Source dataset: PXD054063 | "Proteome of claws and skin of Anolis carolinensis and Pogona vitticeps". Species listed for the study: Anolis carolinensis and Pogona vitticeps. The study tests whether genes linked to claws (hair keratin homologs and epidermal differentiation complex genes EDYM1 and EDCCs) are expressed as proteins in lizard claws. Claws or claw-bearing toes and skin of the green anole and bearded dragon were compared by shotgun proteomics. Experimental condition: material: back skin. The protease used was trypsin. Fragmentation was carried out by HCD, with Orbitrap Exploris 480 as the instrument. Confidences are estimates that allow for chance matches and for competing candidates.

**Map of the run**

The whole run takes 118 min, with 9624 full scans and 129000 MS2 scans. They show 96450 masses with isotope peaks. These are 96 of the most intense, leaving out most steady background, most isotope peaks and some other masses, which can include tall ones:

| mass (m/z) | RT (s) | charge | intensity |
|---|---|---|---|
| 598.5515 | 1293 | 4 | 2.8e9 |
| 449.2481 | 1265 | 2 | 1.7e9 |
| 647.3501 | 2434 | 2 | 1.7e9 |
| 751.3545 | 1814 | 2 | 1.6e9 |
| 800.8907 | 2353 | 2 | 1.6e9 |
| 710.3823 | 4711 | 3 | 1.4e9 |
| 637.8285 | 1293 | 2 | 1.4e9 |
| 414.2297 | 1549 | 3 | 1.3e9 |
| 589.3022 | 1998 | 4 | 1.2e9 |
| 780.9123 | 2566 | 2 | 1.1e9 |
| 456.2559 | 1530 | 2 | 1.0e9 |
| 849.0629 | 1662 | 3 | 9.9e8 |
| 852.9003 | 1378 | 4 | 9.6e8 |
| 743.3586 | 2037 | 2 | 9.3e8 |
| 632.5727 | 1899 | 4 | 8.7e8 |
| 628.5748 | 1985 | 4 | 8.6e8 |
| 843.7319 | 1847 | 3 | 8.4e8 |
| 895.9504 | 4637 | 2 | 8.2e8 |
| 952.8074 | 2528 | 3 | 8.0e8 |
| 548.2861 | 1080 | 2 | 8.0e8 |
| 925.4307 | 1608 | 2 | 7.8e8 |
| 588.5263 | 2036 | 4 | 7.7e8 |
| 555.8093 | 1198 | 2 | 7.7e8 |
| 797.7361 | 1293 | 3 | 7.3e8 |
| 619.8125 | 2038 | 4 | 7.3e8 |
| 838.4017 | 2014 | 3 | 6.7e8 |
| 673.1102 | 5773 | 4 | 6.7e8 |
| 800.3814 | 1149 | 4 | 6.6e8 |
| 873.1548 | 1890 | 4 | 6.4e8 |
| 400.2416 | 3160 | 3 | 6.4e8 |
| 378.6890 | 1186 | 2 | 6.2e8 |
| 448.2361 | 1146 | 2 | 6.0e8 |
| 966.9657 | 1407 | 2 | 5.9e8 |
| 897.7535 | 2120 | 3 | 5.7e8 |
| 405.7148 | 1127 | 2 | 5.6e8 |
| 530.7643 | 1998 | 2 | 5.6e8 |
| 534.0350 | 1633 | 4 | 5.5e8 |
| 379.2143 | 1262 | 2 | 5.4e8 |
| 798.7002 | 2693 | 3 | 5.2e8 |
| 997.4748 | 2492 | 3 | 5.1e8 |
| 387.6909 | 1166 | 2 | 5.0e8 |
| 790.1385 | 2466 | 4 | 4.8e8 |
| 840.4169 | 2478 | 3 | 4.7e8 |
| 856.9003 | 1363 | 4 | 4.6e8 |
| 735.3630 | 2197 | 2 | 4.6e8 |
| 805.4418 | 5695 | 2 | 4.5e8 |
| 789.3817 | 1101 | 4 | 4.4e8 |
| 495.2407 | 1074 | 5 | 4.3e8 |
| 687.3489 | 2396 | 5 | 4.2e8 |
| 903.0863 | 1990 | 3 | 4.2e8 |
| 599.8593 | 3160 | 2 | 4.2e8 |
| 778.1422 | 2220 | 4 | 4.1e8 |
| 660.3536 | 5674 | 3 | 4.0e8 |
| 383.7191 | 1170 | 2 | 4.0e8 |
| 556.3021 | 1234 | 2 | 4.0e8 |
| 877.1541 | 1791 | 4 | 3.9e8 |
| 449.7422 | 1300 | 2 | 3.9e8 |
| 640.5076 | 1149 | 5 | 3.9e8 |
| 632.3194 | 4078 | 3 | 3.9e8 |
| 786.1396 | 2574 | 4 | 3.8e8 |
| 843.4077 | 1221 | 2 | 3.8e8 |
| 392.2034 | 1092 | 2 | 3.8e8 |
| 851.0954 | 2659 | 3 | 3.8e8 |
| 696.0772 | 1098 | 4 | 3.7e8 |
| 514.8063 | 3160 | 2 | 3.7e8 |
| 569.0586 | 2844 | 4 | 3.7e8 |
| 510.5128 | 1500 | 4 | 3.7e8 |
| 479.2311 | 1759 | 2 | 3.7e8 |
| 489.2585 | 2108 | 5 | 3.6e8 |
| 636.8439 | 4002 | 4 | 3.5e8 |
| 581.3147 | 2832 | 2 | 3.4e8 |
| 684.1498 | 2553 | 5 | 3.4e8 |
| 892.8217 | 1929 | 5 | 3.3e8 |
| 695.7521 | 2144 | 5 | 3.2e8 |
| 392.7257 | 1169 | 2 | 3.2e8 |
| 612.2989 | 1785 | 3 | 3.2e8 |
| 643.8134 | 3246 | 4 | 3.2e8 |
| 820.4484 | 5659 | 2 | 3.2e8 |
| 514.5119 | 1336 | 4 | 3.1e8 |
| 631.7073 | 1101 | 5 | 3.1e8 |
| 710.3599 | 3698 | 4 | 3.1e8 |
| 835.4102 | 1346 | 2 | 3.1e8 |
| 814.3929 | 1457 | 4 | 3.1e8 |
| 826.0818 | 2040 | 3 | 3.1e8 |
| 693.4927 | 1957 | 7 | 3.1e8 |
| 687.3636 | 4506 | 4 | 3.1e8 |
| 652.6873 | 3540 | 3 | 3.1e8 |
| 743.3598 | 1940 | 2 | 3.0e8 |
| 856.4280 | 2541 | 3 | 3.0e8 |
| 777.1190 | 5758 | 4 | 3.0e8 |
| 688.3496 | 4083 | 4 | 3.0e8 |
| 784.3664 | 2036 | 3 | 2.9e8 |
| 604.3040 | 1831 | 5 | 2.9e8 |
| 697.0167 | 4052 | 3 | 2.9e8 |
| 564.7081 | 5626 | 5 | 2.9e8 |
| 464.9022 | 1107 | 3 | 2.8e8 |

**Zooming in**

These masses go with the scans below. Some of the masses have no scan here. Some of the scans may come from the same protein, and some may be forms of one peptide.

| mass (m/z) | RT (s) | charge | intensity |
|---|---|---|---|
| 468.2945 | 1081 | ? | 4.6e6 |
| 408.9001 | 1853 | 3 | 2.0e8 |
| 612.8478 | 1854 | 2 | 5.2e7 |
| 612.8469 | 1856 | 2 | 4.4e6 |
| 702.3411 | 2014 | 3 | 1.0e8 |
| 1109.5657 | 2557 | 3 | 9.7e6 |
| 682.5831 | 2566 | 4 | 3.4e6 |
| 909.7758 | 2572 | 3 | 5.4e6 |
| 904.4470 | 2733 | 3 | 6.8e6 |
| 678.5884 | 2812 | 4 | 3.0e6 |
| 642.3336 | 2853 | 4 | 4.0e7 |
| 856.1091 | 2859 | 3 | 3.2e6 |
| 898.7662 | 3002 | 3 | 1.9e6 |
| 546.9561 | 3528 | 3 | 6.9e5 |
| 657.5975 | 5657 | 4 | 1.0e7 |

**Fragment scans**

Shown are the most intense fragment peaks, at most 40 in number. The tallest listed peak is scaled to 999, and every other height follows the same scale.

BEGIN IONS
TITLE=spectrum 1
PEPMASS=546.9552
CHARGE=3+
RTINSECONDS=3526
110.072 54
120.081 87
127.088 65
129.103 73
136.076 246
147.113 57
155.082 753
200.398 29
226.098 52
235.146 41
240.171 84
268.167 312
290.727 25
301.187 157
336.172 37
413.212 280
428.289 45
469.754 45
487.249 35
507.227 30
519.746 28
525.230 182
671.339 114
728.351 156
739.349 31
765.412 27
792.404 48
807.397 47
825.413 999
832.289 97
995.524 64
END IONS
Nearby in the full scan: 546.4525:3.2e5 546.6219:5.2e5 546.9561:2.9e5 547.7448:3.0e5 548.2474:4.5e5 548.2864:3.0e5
Interpretation: GERGFPGLPGPSGEPGK, 90%
Protein: Collagen alpha-1(I) chain isoform X1 (COL1A1, A0A6J0TM70)
Interpreted peaks:
| m/z | ion |
|---|---|
| 147.113 | y1 |
| 301.187 | y3 |
| 487.249 | y5 |
| 671.339 | y7 |
| 336.172 | y7^2 |
| 728.351 | y8 |
| 825.413 | y9 |
| 413.212 | y9^2 |
| 469.754 | y10^2 |
| 995.524 | y11 |
| 129.103 | y1-18 |
| 807.397 | y9-18 |
| 127.088 | internal-PG-28 |
| 155.082 | internal-PG |
| 268.167 | internal-PGL |
| 525.230 | internal-PGPSGE |
| 120.081 | immonium F |

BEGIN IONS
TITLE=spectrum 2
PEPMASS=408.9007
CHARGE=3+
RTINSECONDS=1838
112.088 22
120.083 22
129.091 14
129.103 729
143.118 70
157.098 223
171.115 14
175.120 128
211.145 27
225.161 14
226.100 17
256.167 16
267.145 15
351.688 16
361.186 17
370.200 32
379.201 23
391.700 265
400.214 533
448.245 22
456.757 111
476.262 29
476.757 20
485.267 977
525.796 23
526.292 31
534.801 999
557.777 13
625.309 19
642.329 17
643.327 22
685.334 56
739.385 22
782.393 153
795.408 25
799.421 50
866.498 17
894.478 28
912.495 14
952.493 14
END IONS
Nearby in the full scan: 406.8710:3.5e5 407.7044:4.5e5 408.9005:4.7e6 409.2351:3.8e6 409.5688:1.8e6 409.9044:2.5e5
Interpretation: GVVGLPGQRGER, 99%
Protein: Collagen alpha-1(I) chain isoform X1 (COL1A1, A0A6J0TM70)
Interpreted peaks:
| m/z | ion |
|---|---|
| 175.120 | y1 |
| 361.186 | y3 |
| 351.688 | y6^2 |
| 799.421 | y7 |
| 400.214 | y7^2 |
| 456.757 | y8^2 |
| 485.267 | y9^2 |
| 534.801 | y10^2 |
| 157.098 | b2 |
| 256.167 | b3 |
| 525.796 | b11^2 |
| 685.334 | y6-17 |
| 782.393 | y7-17 |
| 391.700 | y7-17^2 |
| 448.245 | y8-17^2 |
| 952.493 | y9-17 |
| 476.262 | y9-18^2 |
| 476.757 | y9-17^2 |
| 526.292 | y10-17^2 |
| 129.103 | a2 |
| 143.118 | internal-GL-28 |
| 171.115 | internal-GL |
| 211.145 | internal-LP |
| 625.309 | internal-PGQRGE |
| 112.088 | immonium R-17 |

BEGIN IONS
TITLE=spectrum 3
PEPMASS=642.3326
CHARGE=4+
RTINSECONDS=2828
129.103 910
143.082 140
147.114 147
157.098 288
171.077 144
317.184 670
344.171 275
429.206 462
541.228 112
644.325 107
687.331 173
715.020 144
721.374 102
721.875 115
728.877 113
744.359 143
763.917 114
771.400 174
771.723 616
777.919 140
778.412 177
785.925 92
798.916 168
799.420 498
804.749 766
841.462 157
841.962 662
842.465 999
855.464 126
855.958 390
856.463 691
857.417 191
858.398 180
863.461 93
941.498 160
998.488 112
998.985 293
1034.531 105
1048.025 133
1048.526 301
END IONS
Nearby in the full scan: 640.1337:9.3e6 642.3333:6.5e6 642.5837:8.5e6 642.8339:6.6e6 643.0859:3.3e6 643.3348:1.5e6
Interpretation: GVVGLP(ox)GQRGERGFP(ox)GLP(ox)GPSGEP(ox)GK, 30%
Protein: Collagen alpha-1(I) chain isoform X1 (COL1A1, A0A6J0TM70), if the peptide is right
Interpreted peaks:
| m/z | ion |
|---|---|
| 147.114 | y1 |
| 317.184 | y3 |
| 687.331 | y7 |
| 344.171 | y7^2 |
| 744.359 | y8 |
| 429.206 | y9^2 |
| 157.098 | b2 |
| 798.916 | b16^2 |
| 855.464 | b17^2 |
| 129.103 | a2 |
| 541.228 | internal-P(ox)GPSGE |

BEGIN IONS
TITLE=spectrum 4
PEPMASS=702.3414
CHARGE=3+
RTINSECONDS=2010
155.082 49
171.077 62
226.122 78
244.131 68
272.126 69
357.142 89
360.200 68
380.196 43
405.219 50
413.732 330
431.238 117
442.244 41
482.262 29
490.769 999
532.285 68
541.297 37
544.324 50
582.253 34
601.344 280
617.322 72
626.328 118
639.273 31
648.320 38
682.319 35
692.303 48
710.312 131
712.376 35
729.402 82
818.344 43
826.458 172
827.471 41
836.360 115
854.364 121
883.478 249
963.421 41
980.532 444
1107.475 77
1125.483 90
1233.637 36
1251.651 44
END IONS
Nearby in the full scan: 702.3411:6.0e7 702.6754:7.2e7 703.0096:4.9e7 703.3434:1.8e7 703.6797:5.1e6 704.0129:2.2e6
Interpretation: GSPGSDGPAGAP(ox)GTPGPQGIAGQR, 40%
Protein: Collagen alpha-1(I) chain isoform X1 (COL1A1, A0A6J0TM70), if the peptide is right
Interpreted peaks:
| m/z | ion |
|---|---|
| 360.200 | y3 |
| 431.238 | y4 |
| 544.324 | y5 |
| 601.344 | y6 |
| 729.402 | y7 |
| 826.458 | y8 |
| 413.732 | y8^2 |
| 883.478 | y9 |
| 442.244 | y9^2 |
| 980.532 | y10 |
| 490.769 | y10^2 |
| 541.297 | y11^2 |
| 1251.651 | y13 |
| 626.328 | y13^2 |
| 854.364 | b11 |
| 1125.483 | b14 |
| 712.376 | y7-17 |
| 405.219 | y8-17^2 |
| 532.285 | y11-18^2 |
| 1233.637 | y13-18 |
| 617.322 | y13-18^2 |
| 836.360 | b11-18 |
| 1107.475 | b14-18 |
| 155.082 | internal-PG |
| 171.077 | internal-P(ox)G |
| 226.122 | internal-PQ |
| 272.126 | internal-P(ox)GT |
| 357.142 | internal-PGSD |
| 380.196 | internal-PGPQ |

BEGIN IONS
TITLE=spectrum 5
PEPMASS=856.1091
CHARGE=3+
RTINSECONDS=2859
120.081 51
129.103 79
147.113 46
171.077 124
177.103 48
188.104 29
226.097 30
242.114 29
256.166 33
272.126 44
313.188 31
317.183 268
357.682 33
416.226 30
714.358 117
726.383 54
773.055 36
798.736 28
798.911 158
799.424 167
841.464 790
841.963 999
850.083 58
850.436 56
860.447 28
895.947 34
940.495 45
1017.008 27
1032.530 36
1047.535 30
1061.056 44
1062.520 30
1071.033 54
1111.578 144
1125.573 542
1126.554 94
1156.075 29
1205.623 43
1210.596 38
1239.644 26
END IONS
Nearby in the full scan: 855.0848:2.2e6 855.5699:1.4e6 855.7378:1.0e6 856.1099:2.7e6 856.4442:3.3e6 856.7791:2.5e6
Interpretation: GVVGLP(ox)GQRGERGFP(ox)GLP(ox)GPSGEP(ox)GK, 35%
Protein: Collagen alpha-1(I) chain isoform X1 (COL1A1, A0A6J0TM70), if the peptide is right
Interpreted peaks:
| m/z | ion |
|---|---|
| 147.113 | y1 |
| 317.183 | y3 |
| 1071.033 | y21^2 |
| 1156.075 | y23^2 |
| 1205.623 | y24^2 |
| 256.166 | b3 |
| 313.188 | b4 |
| 798.911 | b16^2 |
| 940.495 | b19^2 |
| 1032.530 | b21^2 |
| 1061.056 | b22^2 |
| 1125.573 | b23^2 |
| 1210.596 | b25^2 |
| 1062.520 | y21-17^2 |
| 129.103 | a2 |
| 850.436 | parent-17^3 |
| 242.114 | internal-GPS |
| 120.081 | immonium F |

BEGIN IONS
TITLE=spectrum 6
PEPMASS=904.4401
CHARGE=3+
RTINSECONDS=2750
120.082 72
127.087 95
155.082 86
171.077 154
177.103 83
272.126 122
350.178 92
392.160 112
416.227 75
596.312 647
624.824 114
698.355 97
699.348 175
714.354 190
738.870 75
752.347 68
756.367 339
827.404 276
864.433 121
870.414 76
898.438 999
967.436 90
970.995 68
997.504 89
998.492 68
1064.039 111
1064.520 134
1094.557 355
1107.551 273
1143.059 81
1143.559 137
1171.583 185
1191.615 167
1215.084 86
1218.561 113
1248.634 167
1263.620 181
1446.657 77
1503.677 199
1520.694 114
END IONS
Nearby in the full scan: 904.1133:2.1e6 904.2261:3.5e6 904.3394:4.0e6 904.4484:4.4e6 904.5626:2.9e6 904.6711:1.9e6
Interpretation: QGPSGASGERGPPGPMGPPGLAGPP(ox)GEAGR, 90% or QGPSGASGERGPPGPMGPPGLAGP(ox)PGEAGR, 5%
The doubt is over which residue is modified.
Protein: Collagen alpha-1(I) chain isoform X1 (COL1A1, A0A6J0TM70)
Interpreted peaks, taking the likeliest candidate:
| m/z | ion |
|---|---|
| 699.348 | y7 |
| 350.178 | y7^2 |
| 756.367 | y8 |
| 827.404 | y9 |
| 997.504 | y11 |
| 1094.557 | y12 |
| 1191.615 | y13 |
| 596.312 | y13^2 |
| 1248.634 | y14 |
| 624.824 | y14^2 |
| 738.870 | y16^2 |
| 864.433 | y19^2 |
| 970.995 | y21^2 |
| 1064.039 | y23^2 |
| 1107.551 | y24^2 |
| 1143.059 | y25^2 |
| 1171.583 | y26^2 |
| 1215.084 | y27^2 |
| 1263.620 | y28^2 |
| 1520.694 | b17 |
| 967.436 | b11-17 |
| 1218.561 | b14-17 |
| 1446.657 | b16-17 |
| 1503.677 | b17-17 |
| 752.347 | b17-17^2 |
| 898.438 | parent-18^3 |
| 127.087 | internal-GP-28 |
| 155.082 | internal-GP |
| 171.077 | internal-P(ox)G |
| 1143.559 | y25^2 13C |

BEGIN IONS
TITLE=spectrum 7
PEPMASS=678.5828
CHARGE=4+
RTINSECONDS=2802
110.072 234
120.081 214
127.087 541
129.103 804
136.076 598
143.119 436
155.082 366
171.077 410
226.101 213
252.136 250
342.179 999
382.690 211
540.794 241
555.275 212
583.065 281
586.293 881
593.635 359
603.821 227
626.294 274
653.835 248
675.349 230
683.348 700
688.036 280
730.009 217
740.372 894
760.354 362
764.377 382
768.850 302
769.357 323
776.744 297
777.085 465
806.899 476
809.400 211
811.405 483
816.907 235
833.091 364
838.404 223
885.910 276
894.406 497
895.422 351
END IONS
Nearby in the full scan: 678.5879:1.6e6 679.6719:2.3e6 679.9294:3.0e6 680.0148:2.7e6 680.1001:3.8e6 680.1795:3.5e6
Interpretation: QGPSGASGERGPPGPM(ox)GPPGLAGPPGEAGR, 50% or QGPSGASGERGPP(ox)GPMGPPGLAGPPGEAGR, 10%
The doubt is over which residue is modified.
Protein: Collagen alpha-1(I) chain isoform X1 (COL1A1, A0A6J0TM70), if the peptide is right
Interpreted peaks, taking the likeliest candidate:
| m/z | ion |
|---|---|
| 586.293 | y6 |
| 683.348 | y7 |
| 342.179 | y7^2 |
| 740.372 | y8 |
| 811.405 | y9 |
| 768.850 | b17^2 |
| 894.406 | b20^2 |
| 806.899 | y18-18^2 |
| 885.910 | b20-17^2 |
| 252.136 | internal-GPP |
| 769.357 | b17^2 13C |

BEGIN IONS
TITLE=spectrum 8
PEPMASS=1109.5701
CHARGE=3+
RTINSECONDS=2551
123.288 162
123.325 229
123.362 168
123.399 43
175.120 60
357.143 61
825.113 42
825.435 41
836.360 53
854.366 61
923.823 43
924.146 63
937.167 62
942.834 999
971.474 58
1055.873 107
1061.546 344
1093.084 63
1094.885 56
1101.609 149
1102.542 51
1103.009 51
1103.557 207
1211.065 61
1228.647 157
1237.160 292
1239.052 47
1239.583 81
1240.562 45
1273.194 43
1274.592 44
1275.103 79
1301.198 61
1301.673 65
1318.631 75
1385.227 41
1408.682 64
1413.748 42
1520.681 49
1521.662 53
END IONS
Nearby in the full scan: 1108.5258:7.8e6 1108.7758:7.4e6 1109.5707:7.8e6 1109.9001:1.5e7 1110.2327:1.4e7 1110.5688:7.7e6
Interpretation: GSPGSDGPAGAP(ox)GTP(ox)GPQGIAGQRGVVGLPGQRGER, 20% or GSPGSDGPAGAP(ox)GTPGPQGIAGQRGVVGLP(ox)GQRGER, 15%
The doubt is over which residue is modified.
Protein: Collagen alpha-1(I) chain isoform X1 (COL1A1, A0A6J0TM70), if the peptide is right
Interpreted peaks, taking the likeliest candidate:
| m/z | ion |
|---|---|
| 175.120 | y1 |
| 1101.609 | y22^2 |
| 1237.160 | y25^2 |
| 1301.198 | y27^2 |
| 1385.227 | y29^2 |
| 1413.748 | y30^2 |
| 1061.546 | y34^3 |
| 854.366 | b11 |
| 1520.681 | b18 |
| 1093.084 | y22-17^2 |
| 1228.647 | y25-17^2 |
| 836.360 | b11-18 |
| 1103.557 | parent-18^3 |
| 357.143 | internal-PGSD |

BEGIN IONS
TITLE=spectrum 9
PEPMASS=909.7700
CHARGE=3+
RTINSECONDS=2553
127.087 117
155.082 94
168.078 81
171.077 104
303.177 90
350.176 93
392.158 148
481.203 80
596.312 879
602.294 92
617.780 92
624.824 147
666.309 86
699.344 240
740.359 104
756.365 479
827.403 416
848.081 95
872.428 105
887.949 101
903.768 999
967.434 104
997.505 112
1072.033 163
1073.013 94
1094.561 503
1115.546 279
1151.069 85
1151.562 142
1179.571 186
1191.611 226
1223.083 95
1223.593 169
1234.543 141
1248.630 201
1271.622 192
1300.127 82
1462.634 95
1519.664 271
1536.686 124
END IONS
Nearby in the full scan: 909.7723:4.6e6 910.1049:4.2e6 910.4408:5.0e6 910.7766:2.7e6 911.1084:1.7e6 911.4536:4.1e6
Against scan 6, this peptide measures about 15.99 Da heavier. The peaks in common include scan 6's y8, y9, y11, y12, y13, y13^2, y14 and y14^2. Shifted by that mass, divided by the ion's charge: that scan's b17 to 1536.686, y19^2 to 872.428, y23^2 to 1072.033, y24^2 to 1115.546, y25^2 to 1151.069.
Interpretation: QGPSGASGERGPP(ox)GPMGPPGLAGPP(ox)GEAGR, 65%
Protein: Collagen alpha-1(I) chain isoform X1 (COL1A1, A0A6J0TM70), if the peptide is right
Interpreted peaks:
| m/z | ion |
|---|---|
| 303.177 | y3 |
| 602.294 | y6 |
| 699.344 | y7 |
| 350.176 | y7^2 |
| 756.365 | y8 |
| 827.403 | y9 |
| 997.505 | y11 |
| 1094.561 | y12 |
| 1191.611 | y13 |
| 596.312 | y13^2 |
| 1248.630 | y14 |
| 624.824 | y14^2 |
| 872.428 | y19^2 |
| 1072.033 | y23^2 |
| 1115.546 | y24^2 |
| 1151.069 | y25^2 |
| 1179.571 | y26^2 |
| 1223.083 | y27^2 |
| 1271.622 | y28^2 |
| 848.081 | y28^3 |
| 1300.127 | y29^2 |
| 1536.686 | b17 |
| 168.078 | b2-18 |
| 481.203 | b6-17 |
| 967.434 | b11-17 |
| 1234.543 | b14-17 |
| 617.780 | b14-17^2 |
| 666.309 | b15-17^2 |
| 1462.634 | b16-17 |
| 1519.664 | b17-17 |
| 903.768 | parent-18^3 |
| 127.087 | internal-GP-28 |
| 155.082 | internal-GP |
| 171.077 | internal-P(ox)G |
| 1151.562 | y25^2 13C |
| 1223.593 | y27^2 13C |

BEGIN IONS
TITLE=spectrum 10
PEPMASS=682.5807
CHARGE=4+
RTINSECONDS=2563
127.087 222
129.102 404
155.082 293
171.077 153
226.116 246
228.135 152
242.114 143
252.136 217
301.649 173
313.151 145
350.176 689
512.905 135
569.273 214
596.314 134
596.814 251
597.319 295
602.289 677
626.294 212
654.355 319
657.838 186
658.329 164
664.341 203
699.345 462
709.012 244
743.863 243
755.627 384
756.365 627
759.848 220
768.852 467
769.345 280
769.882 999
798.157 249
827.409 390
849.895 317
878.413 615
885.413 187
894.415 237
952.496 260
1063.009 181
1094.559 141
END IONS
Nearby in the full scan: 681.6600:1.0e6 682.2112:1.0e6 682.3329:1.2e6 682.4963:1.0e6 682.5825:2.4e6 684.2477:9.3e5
Interpretation: QGPSGASGERGPP(ox)GPMGPPGLAGPP(ox)GEAGR, 35%
Protein: Collagen alpha-1(I) chain isoform X1 (COL1A1, A0A6J0TM70), if the peptide is right
Interpreted peaks:
| m/z | ion |
|---|---|
| 602.289 | y6 |
| 301.649 | y6^2 |
| 699.345 | y7 |
| 350.176 | y7^2 |
| 756.365 | y8 |
| 827.409 | y9 |
| 1094.559 | y12 |
| 596.314 | y13^2 |
| 626.294 | b14^2 |
| 768.852 | b17^2 |
| 894.415 | b20^2 |
| 1063.009 | y23-18^2 |
| 759.848 | b17-18^2 |
| 885.413 | b20-18^2 |
| 242.114 | internal-GPS |
| 252.136 | internal-GPP |
| 313.151 | internal-PSGA |

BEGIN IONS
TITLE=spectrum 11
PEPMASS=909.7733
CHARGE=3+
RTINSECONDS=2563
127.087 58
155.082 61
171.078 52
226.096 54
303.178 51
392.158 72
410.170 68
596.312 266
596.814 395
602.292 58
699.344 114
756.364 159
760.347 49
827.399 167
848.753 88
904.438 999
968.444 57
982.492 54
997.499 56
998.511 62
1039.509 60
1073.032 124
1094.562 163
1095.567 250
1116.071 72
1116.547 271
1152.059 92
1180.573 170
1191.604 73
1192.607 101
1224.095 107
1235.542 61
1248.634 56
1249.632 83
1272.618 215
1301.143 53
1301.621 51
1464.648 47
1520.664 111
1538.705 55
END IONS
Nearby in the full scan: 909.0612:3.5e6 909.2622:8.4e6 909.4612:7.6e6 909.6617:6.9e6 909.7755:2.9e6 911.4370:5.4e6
Interpretation: QGPSGASGERGPP(ox)GPMGPPGLAGPP(ox)GEAGR, 30%
Protein: Collagen alpha-1(I) chain isoform X1 (COL1A1, A0A6J0TM70), if the peptide is right
Interpreted peaks:
| m/z | ion |
|---|---|
| 303.178 | y3 |
| 602.292 | y6 |
| 699.344 | y7 |
| 756.364 | y8 |
| 827.399 | y9 |
| 997.499 | y11 |
| 1094.562 | y12 |
| 1191.604 | y13 |
| 596.312 | y13^2 |
| 1248.634 | y14 |
| 410.170 | b5-17 |
| 998.511 | y11 13C |
| 1192.607 | y13 13C |
| 1249.632 | y14 13C |

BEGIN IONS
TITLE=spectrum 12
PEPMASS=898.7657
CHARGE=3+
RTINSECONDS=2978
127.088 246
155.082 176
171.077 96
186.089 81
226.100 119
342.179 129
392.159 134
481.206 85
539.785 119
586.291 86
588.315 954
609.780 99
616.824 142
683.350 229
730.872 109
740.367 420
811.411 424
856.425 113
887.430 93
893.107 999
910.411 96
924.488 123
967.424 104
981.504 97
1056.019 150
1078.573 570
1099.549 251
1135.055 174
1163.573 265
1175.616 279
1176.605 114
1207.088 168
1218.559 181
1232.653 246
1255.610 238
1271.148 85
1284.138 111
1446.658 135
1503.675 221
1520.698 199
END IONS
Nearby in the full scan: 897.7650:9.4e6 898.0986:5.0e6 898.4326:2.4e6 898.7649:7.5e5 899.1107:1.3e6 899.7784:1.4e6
Interpretation: (pyro)-QGPSGASGERGPPGPM(ox)GPPGLAGPPGEAGR, 90%
Protein: Collagen alpha-1(I) chain isoform X1 (COL1A1, A0A6J0TM70)
Interpreted peaks:
| m/z | ion |
|---|---|
| 586.291 | y6 |
| 683.350 | y7 |
| 342.179 | y7^2 |
| 740.367 | y8 |
| 811.411 | y9 |
| 924.488 | y10 |
| 981.504 | y11 |
| 1078.573 | y12 |
| 539.785 | y12^2 |
| 1175.616 | y13 |
| 588.315 | y13^2 |
| 1232.653 | y14 |
| 616.824 | y14^2 |
| 481.206 | b6 |
| 910.411 | b10 |
| 967.424 | b11 |
| 1218.559 | b14 |
| 609.780 | b14^2 |
| 392.159 | b5-18 |
| 127.088 | internal-GP-28 |
| 155.082 | internal-GP |

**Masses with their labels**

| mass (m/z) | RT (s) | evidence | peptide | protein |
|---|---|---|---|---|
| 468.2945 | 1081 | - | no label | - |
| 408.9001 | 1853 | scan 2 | GVVGLPGQRGER | COL1A1 |
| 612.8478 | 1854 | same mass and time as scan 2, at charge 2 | GVVGLPGQRGER | COL1A1 |
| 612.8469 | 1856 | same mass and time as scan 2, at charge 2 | GVVGLPGQRGER | COL1A1 |
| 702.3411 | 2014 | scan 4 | GSPGSDGPAGAP(ox)GTPGPQGIAGQR (only a guess) | COL1A1, if the peptide is right |
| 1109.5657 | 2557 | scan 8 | GSPGSDGPAGAP(ox)GTP(ox)GPQGIAGQRGVVGLPGQRGER (only a guess) | COL1A1, if the peptide is right |
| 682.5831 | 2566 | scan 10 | QGPSGASGERGPP(ox)GPMGPPGLAGPP(ox)GEAGR (only a guess) | COL1A1, if the peptide is right |
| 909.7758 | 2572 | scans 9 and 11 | QGPSGASGERGPP(ox)GPMGPPGLAGPP(ox)GEAGR (uncertain) | COL1A1, if the peptide is right |
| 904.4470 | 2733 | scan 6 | QGPSGASGERGPPGPMGPPGLAGPP(ox)GEAGR (site uncertain) | COL1A1 |
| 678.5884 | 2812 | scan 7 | QGPSGASGERGPPGPM(ox)GPPGLAGPPGEAGR (only a guess) | COL1A1, if the peptide is right |
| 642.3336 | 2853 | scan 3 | GVVGLP(ox)GQRGERGFP(ox)GLP(ox)GPSGEP(ox)GK (only a guess) | COL1A1, if the peptide is right |
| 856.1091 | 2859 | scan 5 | GVVGLP(ox)GQRGERGFP(ox)GLP(ox)GPSGEP(ox)GK (only a guess) | COL1A1, if the peptide is right |
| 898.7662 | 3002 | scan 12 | (pyro)-QGPSGASGERGPPGPM(ox)GPPGLAGPPGEAGR | COL1A1 |
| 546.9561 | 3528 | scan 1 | GERGFPGLPGPSGEPGK | COL1A1 |
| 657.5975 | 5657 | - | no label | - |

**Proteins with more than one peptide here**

- Scans 1, 2, 6 and 12: 3 peptides of Collagen alpha-1(I) chain isoform X1 (COL1A1, A0A6J0TM70). These scans cover residues 949-1004 of its 1453 residues. Scans 3, 4, 5, 7, 8, 9, 10 and 11 may belong here too.